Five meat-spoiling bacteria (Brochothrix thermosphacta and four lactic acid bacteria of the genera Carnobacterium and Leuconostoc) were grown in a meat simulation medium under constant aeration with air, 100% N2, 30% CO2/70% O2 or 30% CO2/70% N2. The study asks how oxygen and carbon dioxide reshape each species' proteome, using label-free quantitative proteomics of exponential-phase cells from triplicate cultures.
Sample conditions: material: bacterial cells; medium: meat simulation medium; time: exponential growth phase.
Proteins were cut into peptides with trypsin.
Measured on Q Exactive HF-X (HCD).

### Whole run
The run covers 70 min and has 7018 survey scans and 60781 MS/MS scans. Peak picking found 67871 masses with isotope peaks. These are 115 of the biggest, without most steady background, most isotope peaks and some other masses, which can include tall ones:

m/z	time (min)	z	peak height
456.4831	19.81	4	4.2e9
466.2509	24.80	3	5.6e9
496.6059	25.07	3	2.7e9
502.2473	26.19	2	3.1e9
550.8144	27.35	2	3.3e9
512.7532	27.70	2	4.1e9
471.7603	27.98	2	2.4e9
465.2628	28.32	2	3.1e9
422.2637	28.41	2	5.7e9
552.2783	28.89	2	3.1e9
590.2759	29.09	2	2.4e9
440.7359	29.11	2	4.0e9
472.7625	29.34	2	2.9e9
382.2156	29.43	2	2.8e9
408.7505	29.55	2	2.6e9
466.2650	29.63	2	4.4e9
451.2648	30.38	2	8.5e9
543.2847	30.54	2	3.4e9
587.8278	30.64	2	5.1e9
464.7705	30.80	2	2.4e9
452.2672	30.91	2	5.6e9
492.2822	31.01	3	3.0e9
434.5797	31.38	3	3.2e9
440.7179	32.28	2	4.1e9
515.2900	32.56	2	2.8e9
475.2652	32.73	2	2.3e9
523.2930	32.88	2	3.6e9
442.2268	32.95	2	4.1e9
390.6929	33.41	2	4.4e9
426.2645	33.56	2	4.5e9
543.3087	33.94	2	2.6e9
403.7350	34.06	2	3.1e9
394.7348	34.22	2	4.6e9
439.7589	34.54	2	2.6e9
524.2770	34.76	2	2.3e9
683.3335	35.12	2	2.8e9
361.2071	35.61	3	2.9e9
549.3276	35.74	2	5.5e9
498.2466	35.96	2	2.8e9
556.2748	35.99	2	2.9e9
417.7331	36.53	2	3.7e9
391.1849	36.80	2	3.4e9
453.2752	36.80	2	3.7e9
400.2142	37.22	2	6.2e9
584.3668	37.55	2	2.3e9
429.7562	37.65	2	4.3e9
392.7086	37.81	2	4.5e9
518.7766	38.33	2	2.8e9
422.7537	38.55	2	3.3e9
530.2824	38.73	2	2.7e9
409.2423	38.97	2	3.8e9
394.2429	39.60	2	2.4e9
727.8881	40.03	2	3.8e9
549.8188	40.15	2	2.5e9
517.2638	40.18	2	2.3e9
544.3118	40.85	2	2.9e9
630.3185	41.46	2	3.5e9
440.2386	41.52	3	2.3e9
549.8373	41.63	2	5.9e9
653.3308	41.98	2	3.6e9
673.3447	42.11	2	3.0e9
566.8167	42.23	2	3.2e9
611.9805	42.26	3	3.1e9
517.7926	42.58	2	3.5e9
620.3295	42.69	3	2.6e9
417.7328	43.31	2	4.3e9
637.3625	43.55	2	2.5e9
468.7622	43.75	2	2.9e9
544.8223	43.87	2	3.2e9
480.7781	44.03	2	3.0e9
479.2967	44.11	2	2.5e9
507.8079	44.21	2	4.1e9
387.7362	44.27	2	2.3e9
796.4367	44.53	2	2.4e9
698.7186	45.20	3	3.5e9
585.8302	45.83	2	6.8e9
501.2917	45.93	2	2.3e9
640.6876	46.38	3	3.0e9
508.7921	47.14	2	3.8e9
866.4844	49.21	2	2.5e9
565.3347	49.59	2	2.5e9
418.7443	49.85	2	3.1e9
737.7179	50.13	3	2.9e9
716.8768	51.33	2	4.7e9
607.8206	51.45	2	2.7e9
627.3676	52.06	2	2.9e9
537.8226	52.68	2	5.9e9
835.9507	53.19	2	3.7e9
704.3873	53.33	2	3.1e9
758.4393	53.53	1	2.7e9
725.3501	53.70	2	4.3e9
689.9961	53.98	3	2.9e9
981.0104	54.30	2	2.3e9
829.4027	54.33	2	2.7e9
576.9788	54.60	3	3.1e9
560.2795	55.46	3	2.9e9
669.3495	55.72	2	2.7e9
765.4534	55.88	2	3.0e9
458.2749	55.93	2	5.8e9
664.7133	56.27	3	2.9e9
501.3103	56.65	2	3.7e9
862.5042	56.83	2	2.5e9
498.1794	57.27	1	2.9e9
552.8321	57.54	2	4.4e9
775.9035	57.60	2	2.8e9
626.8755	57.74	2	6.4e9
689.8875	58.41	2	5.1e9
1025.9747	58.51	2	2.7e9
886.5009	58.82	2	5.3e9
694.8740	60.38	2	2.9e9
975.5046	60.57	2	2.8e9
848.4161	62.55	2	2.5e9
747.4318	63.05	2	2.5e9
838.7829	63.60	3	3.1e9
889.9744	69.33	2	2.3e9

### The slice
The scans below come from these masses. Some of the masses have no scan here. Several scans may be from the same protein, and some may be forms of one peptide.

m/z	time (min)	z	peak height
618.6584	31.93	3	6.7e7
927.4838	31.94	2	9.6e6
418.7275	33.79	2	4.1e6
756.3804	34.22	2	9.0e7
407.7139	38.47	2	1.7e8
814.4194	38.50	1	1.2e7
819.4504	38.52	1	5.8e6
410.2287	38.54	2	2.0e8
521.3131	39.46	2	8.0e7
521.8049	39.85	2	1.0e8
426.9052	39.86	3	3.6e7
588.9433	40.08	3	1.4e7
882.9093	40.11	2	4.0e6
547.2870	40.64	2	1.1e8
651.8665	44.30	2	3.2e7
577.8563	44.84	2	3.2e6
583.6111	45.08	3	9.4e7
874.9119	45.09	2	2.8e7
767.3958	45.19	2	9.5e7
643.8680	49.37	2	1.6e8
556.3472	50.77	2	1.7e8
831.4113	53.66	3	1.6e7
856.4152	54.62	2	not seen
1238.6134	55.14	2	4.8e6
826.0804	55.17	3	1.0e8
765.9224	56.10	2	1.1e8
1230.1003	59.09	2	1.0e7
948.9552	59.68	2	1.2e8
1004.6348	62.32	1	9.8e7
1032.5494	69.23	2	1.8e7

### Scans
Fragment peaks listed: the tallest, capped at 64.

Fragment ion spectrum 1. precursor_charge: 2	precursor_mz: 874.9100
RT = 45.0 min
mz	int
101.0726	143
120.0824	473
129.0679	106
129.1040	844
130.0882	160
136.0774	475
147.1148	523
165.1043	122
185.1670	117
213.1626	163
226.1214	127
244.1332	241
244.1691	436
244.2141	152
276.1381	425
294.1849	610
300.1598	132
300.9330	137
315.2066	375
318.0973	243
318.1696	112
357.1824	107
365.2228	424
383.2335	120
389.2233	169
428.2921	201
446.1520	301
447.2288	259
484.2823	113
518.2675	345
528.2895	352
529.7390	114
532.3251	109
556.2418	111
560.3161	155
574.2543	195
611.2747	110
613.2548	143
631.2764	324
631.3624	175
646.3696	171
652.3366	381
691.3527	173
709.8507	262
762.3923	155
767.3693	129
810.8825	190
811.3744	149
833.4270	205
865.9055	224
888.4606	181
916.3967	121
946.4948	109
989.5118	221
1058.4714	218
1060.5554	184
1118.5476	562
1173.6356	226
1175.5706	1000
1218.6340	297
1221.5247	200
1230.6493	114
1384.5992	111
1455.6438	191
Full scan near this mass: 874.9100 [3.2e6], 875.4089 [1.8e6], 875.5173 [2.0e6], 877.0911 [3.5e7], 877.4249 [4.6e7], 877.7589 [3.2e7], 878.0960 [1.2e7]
Rank 1: GASDDKGPGMAAYYAFK [0.99]
Interpreted peaks:
- 147.1148: y1
- 294.1849: y2
- 365.2228: y3
- 528.2895: y4
- 691.3527: y5
- 762.3923: y6
- 833.4270: y7
- 1118.5476: y10
- 1175.5706: y11
- 652.3366: y12++
- 709.8507: y13++
- 767.3693: y14++
- 810.8825: y15++
- 129.0679: b2
- 574.2543: b6
- 631.2764: b7
- 916.3967: b10
- 1058.4714: b12
- 529.7390: b12++
- 611.2747: b13++
- 1384.5992: b14
- 1455.6438: b15
- 129.1040: y1-H2O
- 130.0882: y1-NH3
- 556.2418: b6-H2O
- 101.0726: a2
- 865.9055: precursor-H2O++
- 244.1332: int. DK
- 318.0973: int. SDD
- 120.0824: imm(F)
- 136.0774: imm(Y)

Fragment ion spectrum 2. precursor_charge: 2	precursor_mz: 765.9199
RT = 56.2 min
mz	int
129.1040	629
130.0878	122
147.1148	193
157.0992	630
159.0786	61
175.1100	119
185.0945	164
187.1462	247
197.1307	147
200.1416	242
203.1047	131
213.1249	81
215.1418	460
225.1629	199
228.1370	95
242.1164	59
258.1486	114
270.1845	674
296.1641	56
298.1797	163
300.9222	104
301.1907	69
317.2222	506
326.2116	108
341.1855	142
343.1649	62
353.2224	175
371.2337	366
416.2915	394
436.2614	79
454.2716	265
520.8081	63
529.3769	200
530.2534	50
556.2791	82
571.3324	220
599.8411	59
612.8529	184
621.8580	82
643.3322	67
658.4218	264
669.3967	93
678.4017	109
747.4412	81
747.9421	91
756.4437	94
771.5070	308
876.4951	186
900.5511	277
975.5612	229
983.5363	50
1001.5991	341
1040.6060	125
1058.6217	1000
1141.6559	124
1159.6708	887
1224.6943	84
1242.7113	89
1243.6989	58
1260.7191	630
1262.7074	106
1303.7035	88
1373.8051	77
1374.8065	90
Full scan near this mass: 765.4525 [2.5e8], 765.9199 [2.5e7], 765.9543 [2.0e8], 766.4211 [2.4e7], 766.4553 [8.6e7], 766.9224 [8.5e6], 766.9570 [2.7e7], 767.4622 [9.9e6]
Rank 1: NIDNVVGYIEIGPK [0.90]
Interpreted peaks:
- 147.1148: y1
- 301.1907: y3
- 876.4951: y8
- 975.5612: y9
- 1303.7035: y12
- 228.1370: b2
- 343.1649: b3
- 556.2791: b5
- 129.1040: y1-H2O
- 130.0878: y1-NH3
- 200.1416: a2
Likely co-fragmented peptide: GVLTTGTEIEIVGLK, 2+, precursor 765.45. Ions: b2 157.0992, b3 270.1845, y3 317.2222, b4 371.2337, y4 416.2915, y5 529.3769, y6 658.4218, y7 771.5070, y8 900.5511, y9 1001.5991, y10 1058.6217, y11 1159.6708, y12 1260.7191, y13 1373.8051

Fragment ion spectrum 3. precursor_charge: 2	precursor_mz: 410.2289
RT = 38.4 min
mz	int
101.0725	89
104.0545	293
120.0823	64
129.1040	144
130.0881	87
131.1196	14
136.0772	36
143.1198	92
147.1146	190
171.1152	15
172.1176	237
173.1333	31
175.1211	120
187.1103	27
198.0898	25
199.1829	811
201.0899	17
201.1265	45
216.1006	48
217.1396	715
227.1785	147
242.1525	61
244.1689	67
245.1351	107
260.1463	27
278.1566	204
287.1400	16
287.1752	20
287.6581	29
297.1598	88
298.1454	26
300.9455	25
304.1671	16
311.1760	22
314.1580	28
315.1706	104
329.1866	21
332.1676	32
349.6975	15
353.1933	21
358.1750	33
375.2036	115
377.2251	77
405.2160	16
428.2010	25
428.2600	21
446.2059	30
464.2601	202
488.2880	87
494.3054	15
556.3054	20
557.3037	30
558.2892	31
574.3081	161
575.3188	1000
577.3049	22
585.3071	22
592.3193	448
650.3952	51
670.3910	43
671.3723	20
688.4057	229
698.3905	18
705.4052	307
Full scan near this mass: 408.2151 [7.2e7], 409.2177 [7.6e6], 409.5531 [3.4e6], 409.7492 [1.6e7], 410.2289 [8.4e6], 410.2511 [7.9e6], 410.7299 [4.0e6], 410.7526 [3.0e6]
Rank 1: MLSIAER [0.99]
Interpreted peaks:
- 175.1211: y1
- 304.1671: y2
- 375.2036: y3
- 488.2880: y4
- 575.3188: y5
- 688.4057: y6
- 245.1351: b2
- 332.1676: b3
- 287.1400: y2-NH3
- 358.1750: y3-NH3
- 558.2892: y5-NH3
- 670.3910: y6-H2O
- 671.3723: y6-NH3
- 314.1580: b3-H2O
- 217.1396: a2
- 201.0899: int. AE
- 201.1265: int. LS
- 104.0545: imm(M)
Likely co-fragmented peptide: LLQSVMK, 2+, precursor 409.75. Ions: y1 147.1146, b2 227.1785, y2 278.1566, y3 377.2251, y4 464.2601, y5 592.3193, y6 705.4052

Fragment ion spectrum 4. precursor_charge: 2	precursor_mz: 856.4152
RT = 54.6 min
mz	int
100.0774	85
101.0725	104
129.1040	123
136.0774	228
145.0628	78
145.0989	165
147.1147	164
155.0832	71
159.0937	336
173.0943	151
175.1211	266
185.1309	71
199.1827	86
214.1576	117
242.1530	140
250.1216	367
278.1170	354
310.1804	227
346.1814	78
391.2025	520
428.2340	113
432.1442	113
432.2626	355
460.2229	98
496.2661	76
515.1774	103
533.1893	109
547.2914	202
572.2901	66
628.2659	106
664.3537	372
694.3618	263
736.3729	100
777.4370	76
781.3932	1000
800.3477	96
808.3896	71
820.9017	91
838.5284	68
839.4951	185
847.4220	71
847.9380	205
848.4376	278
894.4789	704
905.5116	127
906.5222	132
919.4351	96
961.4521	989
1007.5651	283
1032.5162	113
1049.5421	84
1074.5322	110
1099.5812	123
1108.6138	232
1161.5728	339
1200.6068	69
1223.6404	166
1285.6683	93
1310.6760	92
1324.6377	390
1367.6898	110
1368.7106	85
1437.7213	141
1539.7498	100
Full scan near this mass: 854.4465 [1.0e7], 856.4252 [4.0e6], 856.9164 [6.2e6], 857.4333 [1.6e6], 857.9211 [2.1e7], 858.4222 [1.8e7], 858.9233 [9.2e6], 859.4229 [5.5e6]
Rank 1: ATN[+0.9840]GGSDTLLSFDSGLR [0.90]
Interpreted peaks:
- 175.1211: y1
- 432.2626: y4
- 547.2914: y5
- 694.3618: y6
- 781.3932: y7
- 894.4789: y8
- 1007.5651: y9
- 1108.6138: y10
- 1223.6404: y11
- 1310.6760: y12
- 1367.6898: y13
- 1539.7498: y15
- 820.9017: y16++
- 173.0943: b2
- 155.0832: b2-H2O
- 800.3477: b9-H2O
- 145.0989: a2
- 847.4220: precursor-H2O++

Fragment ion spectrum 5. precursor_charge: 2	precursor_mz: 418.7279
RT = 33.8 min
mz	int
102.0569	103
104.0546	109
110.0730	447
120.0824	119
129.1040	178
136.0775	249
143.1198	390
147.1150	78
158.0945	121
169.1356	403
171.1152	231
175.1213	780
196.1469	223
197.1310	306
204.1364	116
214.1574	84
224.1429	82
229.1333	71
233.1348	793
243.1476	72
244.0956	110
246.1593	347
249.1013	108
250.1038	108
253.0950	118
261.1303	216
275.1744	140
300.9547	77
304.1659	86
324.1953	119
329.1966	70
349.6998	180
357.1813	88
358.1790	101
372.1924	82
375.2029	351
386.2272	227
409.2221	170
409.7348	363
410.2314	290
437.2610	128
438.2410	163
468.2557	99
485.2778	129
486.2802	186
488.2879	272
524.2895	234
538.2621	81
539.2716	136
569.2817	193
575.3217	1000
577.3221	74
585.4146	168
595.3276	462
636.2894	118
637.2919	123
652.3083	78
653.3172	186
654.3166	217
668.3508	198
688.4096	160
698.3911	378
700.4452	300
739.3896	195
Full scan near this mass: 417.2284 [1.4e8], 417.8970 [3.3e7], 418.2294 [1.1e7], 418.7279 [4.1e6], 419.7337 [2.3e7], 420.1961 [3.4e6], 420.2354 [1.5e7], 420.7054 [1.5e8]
Rank 1: M[+15.9949]LSIAER selected as M+1 [0.99]
Interpreted peaks:
- 175.1213: y1
- 304.1659: y2
- 375.2029: y3
- 488.2879: y4
- 575.3217: y5
- 688.4096: y6
- 261.1303: b2
- 158.0945: y1-NH3
- 358.1790: y3-NH3
- 197.1310: b2-CH4SO
- 233.1348: a2
- 386.2272: precursor-CH4SO++
- 409.2221: precursor-H2O++
- 102.0569: imm(E)
- 104.0546: imm(M)

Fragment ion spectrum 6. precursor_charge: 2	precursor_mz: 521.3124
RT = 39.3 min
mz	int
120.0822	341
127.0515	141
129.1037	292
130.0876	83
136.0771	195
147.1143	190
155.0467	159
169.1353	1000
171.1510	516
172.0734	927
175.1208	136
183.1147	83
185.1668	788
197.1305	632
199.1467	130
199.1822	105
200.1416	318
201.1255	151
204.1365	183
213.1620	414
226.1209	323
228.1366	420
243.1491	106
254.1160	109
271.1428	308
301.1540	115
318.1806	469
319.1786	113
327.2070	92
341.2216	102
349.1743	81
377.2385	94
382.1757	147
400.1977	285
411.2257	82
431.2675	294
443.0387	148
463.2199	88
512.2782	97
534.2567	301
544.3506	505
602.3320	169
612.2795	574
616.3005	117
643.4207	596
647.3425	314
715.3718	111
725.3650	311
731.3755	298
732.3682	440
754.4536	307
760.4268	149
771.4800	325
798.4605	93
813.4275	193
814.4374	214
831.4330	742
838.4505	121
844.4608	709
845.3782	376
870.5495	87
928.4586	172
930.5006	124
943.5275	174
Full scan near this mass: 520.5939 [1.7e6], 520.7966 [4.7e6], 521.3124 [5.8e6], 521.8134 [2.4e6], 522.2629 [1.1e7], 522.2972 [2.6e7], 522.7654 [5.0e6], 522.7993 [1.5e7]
Rank 1: GNVQVLINGK [0.99]
Interpreted peaks:
- 147.1143: y1
- 204.1365: y2
- 318.1806: y3
- 431.2675: y4
- 544.3506: y5
- 643.4207: y6
- 771.4800: y7
- 870.5495: y8
- 172.0734: b2
- 271.1428: b3
- 129.1037: y1-H2O
- 130.0876: y1-NH3
- 301.1540: y3-NH3
- 754.4536: y7-NH3
- 155.0467: b2-NH3
- 254.1160: b3-NH3
- 382.1757: b4-NH3
- 243.1491: a3
- 327.2070: int. VQV
- 341.2216: int. QVL

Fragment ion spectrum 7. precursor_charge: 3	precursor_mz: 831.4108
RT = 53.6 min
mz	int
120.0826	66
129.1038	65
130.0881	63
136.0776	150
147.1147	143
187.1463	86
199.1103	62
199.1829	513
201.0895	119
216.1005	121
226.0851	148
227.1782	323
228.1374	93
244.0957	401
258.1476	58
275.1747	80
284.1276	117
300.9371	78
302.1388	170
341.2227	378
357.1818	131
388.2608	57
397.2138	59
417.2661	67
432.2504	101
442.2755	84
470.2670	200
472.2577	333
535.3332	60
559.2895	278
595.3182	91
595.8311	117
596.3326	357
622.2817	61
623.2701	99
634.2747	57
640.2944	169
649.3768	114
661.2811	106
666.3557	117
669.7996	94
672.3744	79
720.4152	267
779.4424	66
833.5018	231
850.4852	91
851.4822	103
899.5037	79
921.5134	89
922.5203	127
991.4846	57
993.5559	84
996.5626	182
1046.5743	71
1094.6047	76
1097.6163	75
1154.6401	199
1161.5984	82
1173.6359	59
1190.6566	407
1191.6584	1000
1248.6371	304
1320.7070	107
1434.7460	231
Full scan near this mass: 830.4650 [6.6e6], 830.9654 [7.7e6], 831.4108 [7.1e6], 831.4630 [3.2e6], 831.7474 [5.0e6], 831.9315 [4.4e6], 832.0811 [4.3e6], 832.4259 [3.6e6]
Rank 1: QVHGAM[+15.9949]PETGENAGTYLANFLQK [0.99]
Interpreted peaks:
- 147.1147: y1
- 275.1747: y2
- 388.2608: y3
- 535.3332: y4
- 649.3768: y5
- 720.4152: y6
- 833.5018: y7
- 996.5626: y8
- 1097.6163: y9
- 1154.6401: y10
- 228.1374: b2
- 640.2944: b6
- 634.2747: b12++
- 669.7996: b13++
- 129.1038: y1-H2O
- 130.0881: y1-NH3
- 258.1476: y2-NH3
- 991.4846: y18-H2O++
- 622.2817: b6-H2O
- 623.2701: b6-NH3
- 661.2811: b13-NH3++
- 120.0826: imm(F)
- 136.0776: imm(Y)

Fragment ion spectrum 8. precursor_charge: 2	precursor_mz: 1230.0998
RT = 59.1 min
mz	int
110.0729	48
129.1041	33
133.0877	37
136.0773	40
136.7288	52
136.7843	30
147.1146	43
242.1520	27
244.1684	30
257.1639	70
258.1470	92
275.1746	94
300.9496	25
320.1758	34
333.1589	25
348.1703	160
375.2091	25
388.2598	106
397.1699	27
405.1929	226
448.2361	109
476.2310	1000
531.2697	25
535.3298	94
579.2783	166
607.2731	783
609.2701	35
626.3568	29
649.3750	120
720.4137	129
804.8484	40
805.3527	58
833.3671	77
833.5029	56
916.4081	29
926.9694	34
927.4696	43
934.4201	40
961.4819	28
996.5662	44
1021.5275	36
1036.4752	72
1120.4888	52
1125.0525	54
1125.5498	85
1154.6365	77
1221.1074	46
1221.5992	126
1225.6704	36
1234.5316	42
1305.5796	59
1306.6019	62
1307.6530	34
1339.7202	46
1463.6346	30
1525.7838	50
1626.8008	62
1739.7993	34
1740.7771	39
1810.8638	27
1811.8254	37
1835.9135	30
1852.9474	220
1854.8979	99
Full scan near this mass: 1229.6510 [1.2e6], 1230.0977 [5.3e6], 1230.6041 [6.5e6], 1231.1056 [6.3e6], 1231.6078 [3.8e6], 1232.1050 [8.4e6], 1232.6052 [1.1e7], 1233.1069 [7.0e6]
Compared with scan 7, this peptide measures about 33.03 Da lighter. The peaks in common include scan 7's y2, y3, y4, y5, y6, y7, y8 and y10. Moved by the same mass: that scan's b6 to 607.2731.
Rank 1: [-17.0265]-QVHGAMPETGENAGTYLANFLQK [0.99]
Interpreted peaks:
- 147.1146: y1
- 275.1746: y2
- 388.2598: y3
- 535.3298: y4
- 649.3750: y5
- 720.4137: y6
- 833.5029: y7
- 996.5662: y8
- 1154.6365: y10
- 1225.6704: y11
- 1339.7202: y12
- 1525.7838: y14
- 926.9694: y17++
- 1125.0525: y21++
- 348.1703: b3
- 405.1929: b4
- 476.2310: b5
- 607.2731: b6
- 833.3671: b8
- 934.4201: b9
- 1120.4888: b11
- 1234.5316: b12
- 1305.5796: b13
- 1463.6346: b15
- 1739.7993: b17
- 1036.4752: b20++
- 129.1041: y1-H2O
- 257.1639: y2-H2O
- 258.1470: y2-NH3
- 1835.9135: y17-NH3
- 916.4081: b9-H2O
- 804.8484: b16-H2O++
- 320.1758: a3
- 448.2361: a5
- 579.2783: a6
- 1221.1074: precursor-H2O++
- 1221.5992: precursor-NH3++
- 242.1520: int. LQ
- 333.1589: int. ANF
- 375.2091: int. NFL
- 397.1699: int. HGAM
- 110.0729: imm(H)
- 136.0773: imm(Y)
- 805.3527: b16-H2O++ M+1
- 927.4696: y17++ M+1
- 1125.5498: y21++ M+1

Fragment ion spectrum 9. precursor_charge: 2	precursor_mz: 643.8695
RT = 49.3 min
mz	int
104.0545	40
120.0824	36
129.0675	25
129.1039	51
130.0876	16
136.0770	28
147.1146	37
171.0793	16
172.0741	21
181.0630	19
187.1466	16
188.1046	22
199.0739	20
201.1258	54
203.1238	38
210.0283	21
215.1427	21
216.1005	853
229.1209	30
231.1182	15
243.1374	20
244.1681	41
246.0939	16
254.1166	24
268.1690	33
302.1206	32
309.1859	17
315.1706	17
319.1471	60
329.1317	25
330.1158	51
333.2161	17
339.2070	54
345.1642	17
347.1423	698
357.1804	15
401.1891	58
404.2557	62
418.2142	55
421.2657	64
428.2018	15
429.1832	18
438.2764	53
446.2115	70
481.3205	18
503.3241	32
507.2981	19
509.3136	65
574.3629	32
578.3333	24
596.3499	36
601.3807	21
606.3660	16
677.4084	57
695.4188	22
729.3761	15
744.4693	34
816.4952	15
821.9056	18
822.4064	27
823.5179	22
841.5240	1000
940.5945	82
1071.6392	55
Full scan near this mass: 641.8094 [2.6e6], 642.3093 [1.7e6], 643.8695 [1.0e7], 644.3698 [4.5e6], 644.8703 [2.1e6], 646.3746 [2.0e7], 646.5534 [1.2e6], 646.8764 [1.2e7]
Rank 1: TNMVPGLAVASVK [0.99]
Interpreted peaks:
- 147.1146: y1
- 333.2161: y3
- 404.2557: y4
- 503.3241: y5
- 574.3629: y6
- 744.4693: y8
- 841.5240: y9
- 421.2657: y9++
- 940.5945: y10
- 1071.6392: y11
- 216.1005: b2
- 347.1423: b3
- 446.2115: b4
- 129.1039: y1-H2O
- 130.0876: y1-NH3
- 823.5179: y9-H2O
- 199.0739: b2-NH3
- 329.1317: b3-H2O
- 330.1158: b3-NH3
- 428.2018: b4-H2O
- 429.1832: b4-NH3
- 188.1046: a2
- 319.1471: a3
- 418.2142: a4
- 203.1238: int. MV-CO
- 231.1182: int. MV
- 246.0939: int. NM
- 268.1690: int. PGL
- 339.2070: int. PGLA
- 345.1642: int. NMV
- 438.2764: int. PGLAV
- 509.3136: int. PGLAVA
- 104.0545: imm(M)

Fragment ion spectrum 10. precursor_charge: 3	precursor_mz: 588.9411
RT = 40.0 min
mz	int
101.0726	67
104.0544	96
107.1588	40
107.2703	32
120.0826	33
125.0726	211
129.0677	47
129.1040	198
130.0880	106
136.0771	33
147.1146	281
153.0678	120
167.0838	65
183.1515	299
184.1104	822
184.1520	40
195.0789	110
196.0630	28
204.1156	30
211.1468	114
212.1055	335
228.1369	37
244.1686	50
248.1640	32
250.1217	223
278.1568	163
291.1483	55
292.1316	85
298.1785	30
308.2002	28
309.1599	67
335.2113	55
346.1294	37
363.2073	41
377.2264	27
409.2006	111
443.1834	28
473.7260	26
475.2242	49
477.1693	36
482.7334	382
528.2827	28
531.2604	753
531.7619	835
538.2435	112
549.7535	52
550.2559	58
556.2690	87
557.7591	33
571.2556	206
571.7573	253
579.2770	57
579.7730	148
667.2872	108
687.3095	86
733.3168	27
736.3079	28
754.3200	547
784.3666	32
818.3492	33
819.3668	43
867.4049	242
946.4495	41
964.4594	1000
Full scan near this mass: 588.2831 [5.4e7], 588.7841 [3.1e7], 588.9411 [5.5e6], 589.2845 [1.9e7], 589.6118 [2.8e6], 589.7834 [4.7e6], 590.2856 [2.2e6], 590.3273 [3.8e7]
Against scan 1, the neutral mass is about 16.00 Da heavier. Shared peaks include scan 1's b2, y1 and y4.
Rank 1: GASDDKGPGM[+15.9949]AAYYAFK [0.90]
Interpreted peaks:
- 147.1146: y1
- 528.2827: y4
- 129.0677: b2
- 736.3079: b15++
- 129.1040: y1-H2O
- 130.0880: y1-NH3
- 101.0726: a2
- 104.0544: imm(M)
- 120.0826: imm(F)
- 136.0771: imm(Y)

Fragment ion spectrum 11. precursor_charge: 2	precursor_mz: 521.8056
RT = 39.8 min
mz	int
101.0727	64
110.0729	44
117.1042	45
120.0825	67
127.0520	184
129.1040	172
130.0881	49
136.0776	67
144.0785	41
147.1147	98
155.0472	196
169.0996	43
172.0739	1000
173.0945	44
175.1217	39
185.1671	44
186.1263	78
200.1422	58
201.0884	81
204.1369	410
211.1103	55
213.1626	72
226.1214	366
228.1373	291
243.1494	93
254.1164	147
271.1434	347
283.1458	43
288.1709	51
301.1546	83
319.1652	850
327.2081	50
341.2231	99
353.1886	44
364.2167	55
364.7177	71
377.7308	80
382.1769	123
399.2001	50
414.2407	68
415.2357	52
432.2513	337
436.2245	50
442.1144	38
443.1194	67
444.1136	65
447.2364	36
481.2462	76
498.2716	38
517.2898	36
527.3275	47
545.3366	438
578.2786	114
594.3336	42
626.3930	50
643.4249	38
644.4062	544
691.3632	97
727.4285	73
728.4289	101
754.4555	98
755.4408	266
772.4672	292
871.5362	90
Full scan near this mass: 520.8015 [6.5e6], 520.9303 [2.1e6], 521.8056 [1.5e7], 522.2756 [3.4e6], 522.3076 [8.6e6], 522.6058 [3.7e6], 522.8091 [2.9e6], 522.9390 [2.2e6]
Compared with scan 6, the neutral mass is about 0.99 Da heavier. Shared peaks include scan 6's b2, b3, y1 and y2. Shifted by that mass: scan 6's y3 to 319.1652, y4 to 432.2513, y5 to 545.3366, y6 to 644.4062, y7 to 772.4672.
Rank 1: GNVQVLIN[+0.9840]GK [0.99]
Interpreted peaks:
- 147.1147: y1
- 204.1369: y2
- 319.1652: y3
- 432.2513: y4
- 545.3366: y5
- 644.4062: y6
- 772.4672: y7
- 871.5362: y8
- 172.0739: b2
- 271.1434: b3
- 399.2001: b4
- 498.2716: b5
- 129.1040: y1-H2O
- 130.0881: y1-NH3
- 186.1263: y2-H2O
- 301.1546: y3-H2O
- 414.2407: y4-H2O
- 755.4408: y7-NH3
- 155.0472: b2-NH3
- 254.1164: b3-NH3
- 382.1769: b4-NH3
- 481.2462: b5-NH3
- 594.3336: b6-NH3
- 144.0785: a2
- 243.1494: a3
- 185.1671: int. VL-CO
- 200.1422: int. VQ-CO
- 213.1626: int. VL
- 228.1373: int. VQ
- 327.2081: int. VQV
- 341.2231: int. QVL
- 101.0727: imm(Q)

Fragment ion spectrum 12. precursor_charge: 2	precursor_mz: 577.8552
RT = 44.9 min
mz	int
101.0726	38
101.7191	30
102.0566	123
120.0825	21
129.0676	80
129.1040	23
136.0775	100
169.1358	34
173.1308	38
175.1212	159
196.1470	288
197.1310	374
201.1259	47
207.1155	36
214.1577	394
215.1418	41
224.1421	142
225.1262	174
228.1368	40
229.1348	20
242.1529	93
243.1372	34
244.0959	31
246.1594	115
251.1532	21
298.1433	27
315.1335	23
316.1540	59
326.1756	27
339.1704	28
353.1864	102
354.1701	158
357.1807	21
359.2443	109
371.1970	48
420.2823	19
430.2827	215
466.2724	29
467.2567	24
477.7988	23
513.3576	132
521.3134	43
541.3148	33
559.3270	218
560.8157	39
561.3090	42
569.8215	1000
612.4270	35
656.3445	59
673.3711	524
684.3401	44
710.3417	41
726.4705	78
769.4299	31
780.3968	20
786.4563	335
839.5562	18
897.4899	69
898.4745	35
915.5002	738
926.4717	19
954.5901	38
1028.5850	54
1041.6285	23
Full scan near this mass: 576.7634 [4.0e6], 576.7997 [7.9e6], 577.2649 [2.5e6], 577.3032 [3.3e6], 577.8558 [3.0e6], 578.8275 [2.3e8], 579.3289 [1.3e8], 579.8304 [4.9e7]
Rank 1: LSDLNVPLKR [0.90]
Interpreted peaks:
- 175.1212: y1
- 513.3576: y4
- 612.4270: y5
- 726.4705: y6
- 839.5562: y7
- 420.2823: y7++
- 954.5901: y8
- 477.7988: y8++
- 521.3134: y9++
- 201.1259: b2
- 316.1540: b3
- 298.1433: b3-H2O
- 173.1308: a2

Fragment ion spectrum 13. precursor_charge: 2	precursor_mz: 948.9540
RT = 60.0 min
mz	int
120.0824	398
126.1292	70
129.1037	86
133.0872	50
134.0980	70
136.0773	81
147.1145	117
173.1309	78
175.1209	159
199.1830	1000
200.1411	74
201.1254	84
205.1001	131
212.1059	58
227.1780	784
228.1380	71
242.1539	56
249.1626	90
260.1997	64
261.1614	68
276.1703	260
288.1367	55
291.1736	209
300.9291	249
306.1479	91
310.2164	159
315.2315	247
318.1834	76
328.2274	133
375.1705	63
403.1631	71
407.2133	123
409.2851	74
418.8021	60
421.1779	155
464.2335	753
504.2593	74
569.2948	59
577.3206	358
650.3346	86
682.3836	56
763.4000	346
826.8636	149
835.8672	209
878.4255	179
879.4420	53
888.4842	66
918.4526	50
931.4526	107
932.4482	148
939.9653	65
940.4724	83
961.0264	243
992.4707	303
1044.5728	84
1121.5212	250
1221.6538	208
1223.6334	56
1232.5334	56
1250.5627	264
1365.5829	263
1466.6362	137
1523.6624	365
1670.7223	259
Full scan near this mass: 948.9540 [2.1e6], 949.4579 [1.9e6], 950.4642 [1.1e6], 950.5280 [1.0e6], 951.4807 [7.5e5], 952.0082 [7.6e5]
Rank 1: LIFGTDEENDWLGMTR [0.99]
Interpreted peaks:
- 175.1209: y1
- 276.1703: y2
- 407.2133: y3
- 464.2335: y4
- 577.3206: y5
- 763.4000: y6
- 878.4255: y7
- 992.4707: y8
- 1121.5212: y9
- 1250.5627: y10
- 1365.5829: y11
- 1466.6362: y12
- 1523.6624: y13
- 1670.7223: y14
- 835.8672: y14++
- 227.1780: b2
- 826.8636: y14-H2O++
- 199.1830: a2
- 205.1001: int. FG
- 261.1614: int. IF
- 288.1367: int. FGT-H2O
- 306.1479: int. FGT
- 318.1834: int. IFG
- 421.1779: int. FGTD
- 120.0824: imm(F)

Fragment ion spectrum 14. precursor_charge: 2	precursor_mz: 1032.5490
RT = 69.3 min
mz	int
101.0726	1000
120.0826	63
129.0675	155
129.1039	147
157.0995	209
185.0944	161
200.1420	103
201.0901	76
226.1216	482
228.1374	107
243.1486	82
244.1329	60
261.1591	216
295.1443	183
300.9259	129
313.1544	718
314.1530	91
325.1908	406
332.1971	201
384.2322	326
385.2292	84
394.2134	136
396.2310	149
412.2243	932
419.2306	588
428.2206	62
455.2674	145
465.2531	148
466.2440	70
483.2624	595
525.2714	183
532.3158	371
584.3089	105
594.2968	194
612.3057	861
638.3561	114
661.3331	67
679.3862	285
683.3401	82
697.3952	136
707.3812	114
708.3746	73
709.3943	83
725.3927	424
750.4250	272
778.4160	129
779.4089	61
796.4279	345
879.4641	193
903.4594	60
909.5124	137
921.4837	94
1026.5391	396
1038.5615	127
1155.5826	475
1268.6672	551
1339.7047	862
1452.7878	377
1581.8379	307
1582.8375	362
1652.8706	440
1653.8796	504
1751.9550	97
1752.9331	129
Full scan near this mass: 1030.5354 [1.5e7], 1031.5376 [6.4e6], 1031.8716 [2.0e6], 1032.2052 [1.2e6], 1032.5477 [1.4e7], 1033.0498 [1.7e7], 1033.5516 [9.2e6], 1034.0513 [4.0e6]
Rank 1: SPQVAEIALEFEAFLSANK [0.99]
Interpreted peaks:
- 261.1591: y2
- 332.1971: y3
- 419.2306: y4
- 532.3158: y5
- 679.3862: y6
- 750.4250: y7
- 879.4641: y8
- 1026.5391: y9
- 1155.5826: y10
- 1268.6672: y11
- 1339.7047: y12
- 1452.7878: y13
- 1581.8379: y14
- 1652.8706: y15
- 1751.9550: y16
- 185.0944: b2
- 313.1544: b3
- 412.2243: b4
- 483.2624: b5
- 612.3057: b6
- 725.3927: b7
- 796.4279: b8
- 909.5124: b9
- 1038.5615: b10
- 129.1039: y1-H2O
- 243.1486: y2-H2O
- 244.1329: y2-NH3
- 295.1443: b3-H2O
- 394.2134: b4-H2O
- 465.2531: b5-H2O
- 594.2968: b6-H2O
- 707.3812: b7-H2O
- 778.4160: b8-H2O
- 779.4089: b8-NH3
- 157.0995: a2
- 384.2322: a4
- 455.2674: a5
- 584.3089: a6
- 697.3952: a7
- 200.1420: int. QV-CO
- 201.0901: int. AE
- 226.1216: int. PQ
- 228.1374: int. QV
- 325.1908: int. PQV
- 396.2310: int. PQVA
- 428.2206: int. QVAE
- 525.2714: int. PQVAE
- 638.3561: int. PQVAEI
- 101.0726: imm(Q)
- 120.0826: imm(F)
- 1582.8375: y14 M+1
- 1653.8796: y15 M+1

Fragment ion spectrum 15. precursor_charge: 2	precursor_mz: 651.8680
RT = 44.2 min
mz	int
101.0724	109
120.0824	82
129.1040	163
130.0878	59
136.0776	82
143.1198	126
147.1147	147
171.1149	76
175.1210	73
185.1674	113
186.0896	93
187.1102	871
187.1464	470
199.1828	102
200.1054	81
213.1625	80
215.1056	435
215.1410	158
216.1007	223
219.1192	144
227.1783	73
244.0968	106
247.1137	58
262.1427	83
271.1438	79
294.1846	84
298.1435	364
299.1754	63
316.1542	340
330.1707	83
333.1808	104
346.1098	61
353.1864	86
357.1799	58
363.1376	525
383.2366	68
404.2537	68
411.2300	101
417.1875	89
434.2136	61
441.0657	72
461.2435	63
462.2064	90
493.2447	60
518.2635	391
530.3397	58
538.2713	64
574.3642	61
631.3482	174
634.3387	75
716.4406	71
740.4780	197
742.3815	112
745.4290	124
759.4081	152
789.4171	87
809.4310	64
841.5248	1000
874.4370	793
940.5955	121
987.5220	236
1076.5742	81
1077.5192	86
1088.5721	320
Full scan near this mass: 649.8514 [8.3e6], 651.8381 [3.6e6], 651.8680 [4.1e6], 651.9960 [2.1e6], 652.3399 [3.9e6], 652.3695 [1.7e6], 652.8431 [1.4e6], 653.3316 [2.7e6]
Relative to scan 9, the neutral mass is about 16.00 Da heavier. Recurring here: scan 9's b2, y1, y4, y6, y9 and y10. Moved by the same mass: scan 9's b3 to 363.1376, b4 to 462.2064.
Rank 1: TNM[+15.9949]VPGLAVASVK [0.99]
Interpreted peaks:
- 147.1147: y1
- 404.2537: y4
- 574.3642: y6
- 841.5248: y9
- 940.5955: y10
- 216.1007: b2
- 363.1376: b3
- 462.2064: b4
- 129.1040: y1-H2O
- 130.0878: y1-NH3
- 346.1098: b3-NH3
- 434.2136: a4

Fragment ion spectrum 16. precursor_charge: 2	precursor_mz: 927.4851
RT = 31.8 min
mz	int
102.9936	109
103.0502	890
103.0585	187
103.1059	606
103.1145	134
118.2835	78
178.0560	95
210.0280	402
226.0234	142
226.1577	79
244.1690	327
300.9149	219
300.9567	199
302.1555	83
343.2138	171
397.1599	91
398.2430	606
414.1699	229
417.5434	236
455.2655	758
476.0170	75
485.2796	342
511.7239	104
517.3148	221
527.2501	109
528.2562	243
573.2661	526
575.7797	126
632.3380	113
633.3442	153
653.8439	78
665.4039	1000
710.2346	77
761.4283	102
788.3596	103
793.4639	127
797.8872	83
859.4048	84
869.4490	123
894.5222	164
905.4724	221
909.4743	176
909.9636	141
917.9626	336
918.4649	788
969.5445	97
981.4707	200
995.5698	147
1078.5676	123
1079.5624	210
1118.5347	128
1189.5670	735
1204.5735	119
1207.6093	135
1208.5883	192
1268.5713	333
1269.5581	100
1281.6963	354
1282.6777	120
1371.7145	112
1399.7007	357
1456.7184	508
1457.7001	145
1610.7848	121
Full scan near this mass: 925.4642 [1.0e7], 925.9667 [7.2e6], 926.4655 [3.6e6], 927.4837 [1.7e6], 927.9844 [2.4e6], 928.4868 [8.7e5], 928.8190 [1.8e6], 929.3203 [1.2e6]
Rank 1: SVRDDSQATTGAPLGPGPK [0.99]
Interpreted peaks:
- 244.1690: y2
- 398.2430: y4
- 455.2655: y5
- 665.4039: y7
- 793.4639: y9
- 894.5222: y10
- 995.5698: y11
- 1281.6963: y14
- 343.2138: b3
- 573.2661: b5
- 788.3596: b7
- 859.4048: b8
- 1118.5347: b11
- 1189.5670: b12
- 1399.7007: b14
- 1456.7184: b15
- 1610.7848: b17
- 226.1577: y2-H2O
- 632.3380: y14-H2O++
- 1269.5581: b13-NH3
- 918.4649: precursor-H2O++

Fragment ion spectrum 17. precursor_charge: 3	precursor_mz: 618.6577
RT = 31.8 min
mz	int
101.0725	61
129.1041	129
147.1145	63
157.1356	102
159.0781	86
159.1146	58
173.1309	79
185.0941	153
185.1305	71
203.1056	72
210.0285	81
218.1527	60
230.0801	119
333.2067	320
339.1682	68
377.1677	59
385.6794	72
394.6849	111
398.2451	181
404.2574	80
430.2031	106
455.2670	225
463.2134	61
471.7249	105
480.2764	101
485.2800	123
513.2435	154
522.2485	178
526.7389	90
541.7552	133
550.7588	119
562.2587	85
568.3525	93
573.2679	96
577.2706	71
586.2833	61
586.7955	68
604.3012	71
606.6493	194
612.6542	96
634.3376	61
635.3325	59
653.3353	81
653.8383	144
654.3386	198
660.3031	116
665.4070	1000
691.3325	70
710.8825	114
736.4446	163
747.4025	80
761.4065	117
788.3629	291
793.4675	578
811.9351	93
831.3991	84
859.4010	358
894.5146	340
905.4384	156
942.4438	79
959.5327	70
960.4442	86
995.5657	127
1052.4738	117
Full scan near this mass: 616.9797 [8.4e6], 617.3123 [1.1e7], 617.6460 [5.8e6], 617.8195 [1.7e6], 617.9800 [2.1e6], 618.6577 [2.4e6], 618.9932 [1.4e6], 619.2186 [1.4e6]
Same neutral mass as scan 16, at another charge and at about the same time. Recurring here: that scan's b7, b8, y4, y5, y7, y9, y10 and y11.
Rank 1: SVRDDSQATTGAPLGPGPK [0.99]
Interpreted peaks:
- 147.1145: y1
- 398.2451: y4
- 455.2670: y5
- 568.3525: y6
- 665.4070: y7
- 333.2067: y7++
- 736.4446: y8
- 793.4675: y9
- 894.5146: y10
- 995.5657: y11
- 573.2679: b5
- 660.3031: b6
- 788.3629: b7
- 394.6849: b7++
- 859.4010: b8
- 430.2031: b8++
- 960.4442: b9
- 129.1041: y1-H2O
- 385.6794: b7-H2O++
- 942.4438: b9-H2O
- 471.7249: b9-H2O++
- 522.2485: b10-H2O++
- 550.7588: b11-H2O++
- 586.2833: b12-H2O++
- 159.1146: a2
- 612.6542: precursor-H2O+++
- 159.0781: int. TG
- 185.0941: int. TT-H2O
- 203.1056: int. TT
- 101.0725: imm(Q)

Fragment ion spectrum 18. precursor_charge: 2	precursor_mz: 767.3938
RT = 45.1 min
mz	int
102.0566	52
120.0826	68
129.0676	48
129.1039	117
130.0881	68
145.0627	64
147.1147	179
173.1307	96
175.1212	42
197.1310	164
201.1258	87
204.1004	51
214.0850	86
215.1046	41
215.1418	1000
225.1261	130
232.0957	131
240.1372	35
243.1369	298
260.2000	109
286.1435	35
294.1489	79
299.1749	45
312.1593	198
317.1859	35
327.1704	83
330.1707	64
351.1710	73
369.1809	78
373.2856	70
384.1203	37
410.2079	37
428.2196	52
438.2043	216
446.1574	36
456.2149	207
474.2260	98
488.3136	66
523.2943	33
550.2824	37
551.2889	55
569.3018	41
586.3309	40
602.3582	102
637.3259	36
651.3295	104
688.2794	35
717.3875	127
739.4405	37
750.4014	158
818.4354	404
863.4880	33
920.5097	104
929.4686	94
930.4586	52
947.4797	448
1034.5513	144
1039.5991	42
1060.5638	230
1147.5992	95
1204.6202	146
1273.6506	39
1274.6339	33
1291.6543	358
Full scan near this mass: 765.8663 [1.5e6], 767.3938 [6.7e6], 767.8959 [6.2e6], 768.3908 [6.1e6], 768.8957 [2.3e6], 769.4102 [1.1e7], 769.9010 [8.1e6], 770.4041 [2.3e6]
Rank 1: EISGSLETDNDIIK [0.99]
Interpreted peaks:
- 147.1147: y1
- 260.2000: y2
- 373.2856: y3
- 488.3136: y4
- 602.3582: y5
- 717.3875: y6
- 818.4354: y7
- 947.4797: y8
- 1060.5638: y9
- 1147.5992: y10
- 1204.6202: y11
- 1291.6543: y12
- 243.1369: b2
- 330.1707: b3
- 474.2260: b5
- 129.1039: y1-H2O
- 130.0881: y1-NH3
- 929.4686: y8-H2O
- 930.4586: y8-NH3
- 1273.6506: y12-H2O
- 1274.6339: y12-NH3
- 637.3259: y12-H2O++
- 225.1261: b2-H2O
- 312.1593: b3-H2O
- 369.1809: b4-H2O
- 456.2149: b5-H2O
- 569.3018: b6-H2O
- 102.0566: a1
- 215.1418: a2
- 145.0627: int. SG
- 173.1307: int. IS-CO
- 201.1258: int. IS
- 214.0850: int. SGS-H2O
- 232.0957: int. SGS
- 446.1574: int. TDND

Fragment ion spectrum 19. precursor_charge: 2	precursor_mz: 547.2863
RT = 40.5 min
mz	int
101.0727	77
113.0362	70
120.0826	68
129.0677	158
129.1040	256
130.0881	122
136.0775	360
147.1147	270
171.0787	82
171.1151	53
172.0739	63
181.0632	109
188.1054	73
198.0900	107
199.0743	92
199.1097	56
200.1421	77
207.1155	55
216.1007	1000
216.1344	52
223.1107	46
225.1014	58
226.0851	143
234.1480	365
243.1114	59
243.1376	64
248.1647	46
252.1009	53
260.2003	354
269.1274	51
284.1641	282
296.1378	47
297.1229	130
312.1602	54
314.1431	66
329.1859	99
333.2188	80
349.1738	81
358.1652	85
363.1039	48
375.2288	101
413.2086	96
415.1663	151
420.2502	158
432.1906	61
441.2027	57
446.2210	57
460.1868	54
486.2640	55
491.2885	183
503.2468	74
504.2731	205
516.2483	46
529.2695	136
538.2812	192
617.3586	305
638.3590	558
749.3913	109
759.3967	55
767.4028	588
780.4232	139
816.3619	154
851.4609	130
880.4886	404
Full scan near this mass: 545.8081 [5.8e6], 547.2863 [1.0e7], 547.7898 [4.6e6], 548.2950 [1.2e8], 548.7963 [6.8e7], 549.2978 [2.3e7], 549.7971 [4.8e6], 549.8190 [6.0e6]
Rank 1: QNAYIEDLK [0.99]
Interpreted peaks:
- 147.1147: y1
- 260.2003: y2
- 375.2288: y3
- 504.2731: y4
- 617.3586: y5
- 780.4232: y6
- 851.4609: y7
- 243.1114: b2
- 129.1040: y1-H2O
- 130.0881: y1-NH3
- 486.2640: y4-H2O
- 225.1014: b2-H2O
- 226.0851: b2-NH3
- 296.1378: b3-H2O
- 297.1229: b3-NH3
- 460.1868: b4-NH3
- 816.3619: b7-H2O
- 101.0727: a1
- 538.2812: precursor-H2O++
- 358.1652: int. IED
- 136.0775: imm(Y)

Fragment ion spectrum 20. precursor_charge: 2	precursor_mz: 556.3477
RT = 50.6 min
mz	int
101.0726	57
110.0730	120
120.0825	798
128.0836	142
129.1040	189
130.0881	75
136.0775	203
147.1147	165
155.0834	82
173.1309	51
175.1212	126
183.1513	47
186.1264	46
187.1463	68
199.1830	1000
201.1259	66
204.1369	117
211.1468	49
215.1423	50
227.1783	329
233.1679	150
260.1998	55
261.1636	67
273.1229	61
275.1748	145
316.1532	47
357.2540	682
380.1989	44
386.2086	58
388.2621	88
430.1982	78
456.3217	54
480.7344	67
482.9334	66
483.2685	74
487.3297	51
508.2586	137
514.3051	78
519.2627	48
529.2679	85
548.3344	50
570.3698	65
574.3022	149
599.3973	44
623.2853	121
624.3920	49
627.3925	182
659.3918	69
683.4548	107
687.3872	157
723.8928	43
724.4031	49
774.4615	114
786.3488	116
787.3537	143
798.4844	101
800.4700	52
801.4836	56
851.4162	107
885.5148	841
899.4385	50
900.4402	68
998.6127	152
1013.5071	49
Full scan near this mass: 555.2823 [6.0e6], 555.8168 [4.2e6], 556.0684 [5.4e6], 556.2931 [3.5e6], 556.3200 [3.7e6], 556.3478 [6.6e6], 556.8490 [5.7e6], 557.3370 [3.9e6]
Rank 1: ILSDLNVPLK [0.99]
Interpreted peaks:
- 147.1147: y1
- 260.1998: y2
- 357.2540: y3
- 456.3217: y4
- 570.3698: y5
- 683.4548: y6
- 798.4844: y7
- 885.5148: y8
- 227.1783: b2
- 129.1040: y1-H2O
- 130.0881: y1-NH3
- 199.1830: a2
- 316.1532: int. LSD
- 430.1982: int. SDLN
Likely co-fragmented peptide: KLNSAIFPGSQGGPLEHVIAGK, 4+, precursor 555.82. Ions: y2 204.1369, y3 275.1748, y4 388.2621, y5 487.3297, b5 514.3051, y6 624.3920, b6 627.3925, b7 774.4615

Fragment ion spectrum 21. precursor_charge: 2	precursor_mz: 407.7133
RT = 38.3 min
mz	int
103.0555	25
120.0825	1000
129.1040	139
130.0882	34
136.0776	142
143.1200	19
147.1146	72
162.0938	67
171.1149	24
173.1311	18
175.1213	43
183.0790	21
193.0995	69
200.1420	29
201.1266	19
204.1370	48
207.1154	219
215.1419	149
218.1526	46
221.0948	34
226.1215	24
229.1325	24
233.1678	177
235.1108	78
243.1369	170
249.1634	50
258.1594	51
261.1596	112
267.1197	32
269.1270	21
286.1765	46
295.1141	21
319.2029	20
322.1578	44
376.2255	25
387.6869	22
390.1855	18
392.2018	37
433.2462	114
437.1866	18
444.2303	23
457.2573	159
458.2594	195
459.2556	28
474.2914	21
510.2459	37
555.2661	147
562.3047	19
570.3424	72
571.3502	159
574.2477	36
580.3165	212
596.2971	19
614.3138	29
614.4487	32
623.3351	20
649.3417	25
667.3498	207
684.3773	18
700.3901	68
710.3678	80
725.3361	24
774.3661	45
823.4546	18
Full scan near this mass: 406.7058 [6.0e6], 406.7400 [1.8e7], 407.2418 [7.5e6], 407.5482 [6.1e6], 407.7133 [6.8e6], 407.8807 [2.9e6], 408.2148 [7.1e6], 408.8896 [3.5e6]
Rank 1: FSFGGTAK [0.99]
Interpreted peaks:
- 147.1146: y1
- 218.1526: y2
- 319.2029: y3
- 376.2255: y4
- 433.2462: y5
- 580.3165: y6
- 667.3498: y7
- 235.1108: b2
- 129.1040: y1-H2O
- 130.0882: y1-NH3
- 200.1420: y2-H2O
- 201.1266: y2-NH3
- 562.3047: y6-H2O
- 649.3417: y7-H2O
- 207.1154: a2
- 120.0825: imm(F)

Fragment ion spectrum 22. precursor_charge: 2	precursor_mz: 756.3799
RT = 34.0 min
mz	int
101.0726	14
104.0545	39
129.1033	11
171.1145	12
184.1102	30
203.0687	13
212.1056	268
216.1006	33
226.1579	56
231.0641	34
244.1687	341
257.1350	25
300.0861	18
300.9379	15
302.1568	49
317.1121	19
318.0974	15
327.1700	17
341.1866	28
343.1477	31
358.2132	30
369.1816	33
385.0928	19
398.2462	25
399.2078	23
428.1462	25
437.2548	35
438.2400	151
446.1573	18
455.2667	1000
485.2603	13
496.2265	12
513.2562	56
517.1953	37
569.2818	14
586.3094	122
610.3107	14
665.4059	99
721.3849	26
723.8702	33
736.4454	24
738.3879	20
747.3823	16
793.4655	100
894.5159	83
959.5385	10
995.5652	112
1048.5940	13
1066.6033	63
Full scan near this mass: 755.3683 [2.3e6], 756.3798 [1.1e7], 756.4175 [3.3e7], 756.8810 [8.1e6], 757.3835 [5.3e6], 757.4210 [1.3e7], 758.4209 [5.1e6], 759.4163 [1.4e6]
Against scan 17, the neutral mass is about 342.21 Da lighter. Recurring here: scan 17's y4, y5, y7, y8, y9, y10 and y11. Moved by the same mass: that scan's b5 to 231.0641 (b2 here), b6 to 318.0974 (b3 here), b7 to 446.1573 (b4 here), b8 to 517.1953 (b5 here).
Rank 1: DDSQATTGAPLGPGPK [0.99]
Interpreted peaks:
- 244.1687: y2
- 398.2462: y4
- 455.2667: y5
- 665.4059: y7
- 736.4454: y8
- 793.4655: y9
- 894.5159: y10
- 995.5652: y11
- 1066.6033: y12
- 231.0641: b2
- 318.0974: b3
- 446.1573: b4
- 517.1953: b5
- 129.1033: y1-H2O
- 226.1579: y2-H2O
- 438.2400: y5-NH3
- 1048.5940: y12-H2O
- 300.0861: b3-H2O
- 428.1462: b4-H2O
- 203.0687: a2
- 747.3823: precursor-H2O++
- 171.1145: int. LG
- 212.1056: int. GPG
- 216.1006: int. SQ
- 327.1700: int. TGAP
- 101.0726: imm(Q)

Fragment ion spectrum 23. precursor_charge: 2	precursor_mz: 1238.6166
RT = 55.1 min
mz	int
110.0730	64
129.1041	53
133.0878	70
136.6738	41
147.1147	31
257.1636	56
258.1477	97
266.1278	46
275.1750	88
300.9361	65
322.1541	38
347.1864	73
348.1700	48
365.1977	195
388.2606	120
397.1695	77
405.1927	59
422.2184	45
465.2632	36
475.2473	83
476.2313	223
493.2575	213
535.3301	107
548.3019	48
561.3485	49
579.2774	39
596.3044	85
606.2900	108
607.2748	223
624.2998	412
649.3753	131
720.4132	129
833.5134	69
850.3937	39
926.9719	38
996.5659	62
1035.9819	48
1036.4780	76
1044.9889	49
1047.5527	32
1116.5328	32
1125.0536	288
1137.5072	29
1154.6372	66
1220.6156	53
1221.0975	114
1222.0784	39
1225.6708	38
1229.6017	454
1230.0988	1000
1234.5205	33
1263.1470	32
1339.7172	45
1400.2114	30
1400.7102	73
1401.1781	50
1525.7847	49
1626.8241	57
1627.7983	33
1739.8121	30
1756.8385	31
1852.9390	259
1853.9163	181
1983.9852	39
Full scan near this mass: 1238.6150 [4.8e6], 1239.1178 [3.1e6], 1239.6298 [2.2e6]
Against scan 7, the neutral mass is about 15.99 Da lighter. Shared peaks include scan 7's y1, y2, y3, y4, y5, y6, y8 and y10. Shifted by that mass: scan 7's b6 to 624.2998.
Rank 1: QVHGAMPETGENAGTYLANFLQK [0.99]
Interpreted peaks:
- 147.1147: y1
- 275.1750: y2
- 388.2606: y3
- 535.3301: y4
- 649.3753: y5
- 720.4132: y6
- 996.5659: y8
- 1154.6372: y10
- 1225.6708: y11
- 1339.7172: y12
- 1525.7847: y14
- 1626.8241: y15
- 1852.9390: y17
- 926.9719: y17++
- 1983.9852: y18
- 1125.0536: y21++
- 365.1977: b3
- 422.2184: b4
- 493.2575: b5
- 624.2998: b6
- 850.3937: b8
- 1137.5072: b11
- 1044.9889: b20++
- 129.1041: y1-H2O
- 257.1636: y2-H2O
- 258.1477: y2-NH3
- 1116.5328: y21-NH3++
- 347.1864: b3-H2O
- 348.1700: b3-NH3
- 405.1927: b4-NH3
- 475.2473: b5-H2O
- 476.2313: b5-NH3
- 606.2900: b6-H2O
- 607.2748: b6-NH3
- 1234.5205: b12-NH3
- 1035.9819: b20-H2O++
- 1036.4780: b20-NH3++
- 465.2632: a5
- 596.3044: a6
- 1229.6017: precursor-H2O++
- 1230.0988: precursor-NH3++
- 266.1278: int. HGA
- 397.1695: int. HGAM
- 110.0730: imm(H)

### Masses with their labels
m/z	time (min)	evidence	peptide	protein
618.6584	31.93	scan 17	SVRDDSQATTGAPLGPGPK	pepV
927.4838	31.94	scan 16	SVRDDSQATTGAPLGPGPK	pepV
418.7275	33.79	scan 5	M[+15.9949]LSIAER selected as M+1	pepV
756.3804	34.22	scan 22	DDSQATTGAPLGPGPK	pepV
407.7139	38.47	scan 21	FSFGGTAK	pepV
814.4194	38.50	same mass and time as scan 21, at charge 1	FSFGGTAK	pepV
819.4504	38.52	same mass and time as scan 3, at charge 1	MLSIAER	pepV
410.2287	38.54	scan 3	MLSIAER	pepV
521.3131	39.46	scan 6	GNVQVLINGK	pepV
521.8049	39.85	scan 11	GNVQVLIN[+0.9840]GK	pepV
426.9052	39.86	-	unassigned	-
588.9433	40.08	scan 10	GASDDKGPGM[+15.9949]AAYYAFK	pepV
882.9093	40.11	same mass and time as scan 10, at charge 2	GASDDKGPGM[+15.9949]AAYYAFK	pepV
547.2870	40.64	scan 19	QNAYIEDLK	pepV
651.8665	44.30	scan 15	TNM[+15.9949]VPGLAVASVK	pepV
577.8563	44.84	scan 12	LSDLNVPLKR	pepV
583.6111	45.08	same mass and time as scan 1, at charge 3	GASDDKGPGMAAYYAFK	pepV
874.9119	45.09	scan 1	GASDDKGPGMAAYYAFK	pepV
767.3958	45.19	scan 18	EISGSLETDNDIIK	pepV
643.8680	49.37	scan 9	TNMVPGLAVASVK	pepV
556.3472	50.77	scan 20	ILSDLNVPLK	pepV
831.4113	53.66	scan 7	QVHGAM[+15.9949]PETGENAGTYLANFLQK	pepV
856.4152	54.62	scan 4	ATN[+0.9840]GGSDTLLSFDSGLR	pepV
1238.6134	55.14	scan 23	QVHGAMPETGENAGTYLANFLQK	pepV
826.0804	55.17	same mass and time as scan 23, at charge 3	QVHGAMPETGENAGTYLANFLQK	pepV
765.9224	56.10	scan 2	NIDNVVGYIEIGPK	pepV
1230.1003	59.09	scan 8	[-17.0265]-QVHGAMPETGENAGTYLANFLQK	pepV
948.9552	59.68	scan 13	LIFGTDEENDWLGMTR	pepV
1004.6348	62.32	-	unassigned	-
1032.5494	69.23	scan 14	SPQVAEIALEFEAFLSANK	pepV

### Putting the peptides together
- Scans 1, 2, 3, 4, 5, 6, 7, 8, 9, 10, 11, 12, 13, 14, 15, 16, 17, 18, 19, 20, 21, 22 and 23: 16 peptides of Dipeptidase PepV (pepV, A0AB35G019). These scans cover residues 13-21, 28-46, 52-58, 65-78, 117-144, 148-163, 189-261 and 268-298 of its 471 residues.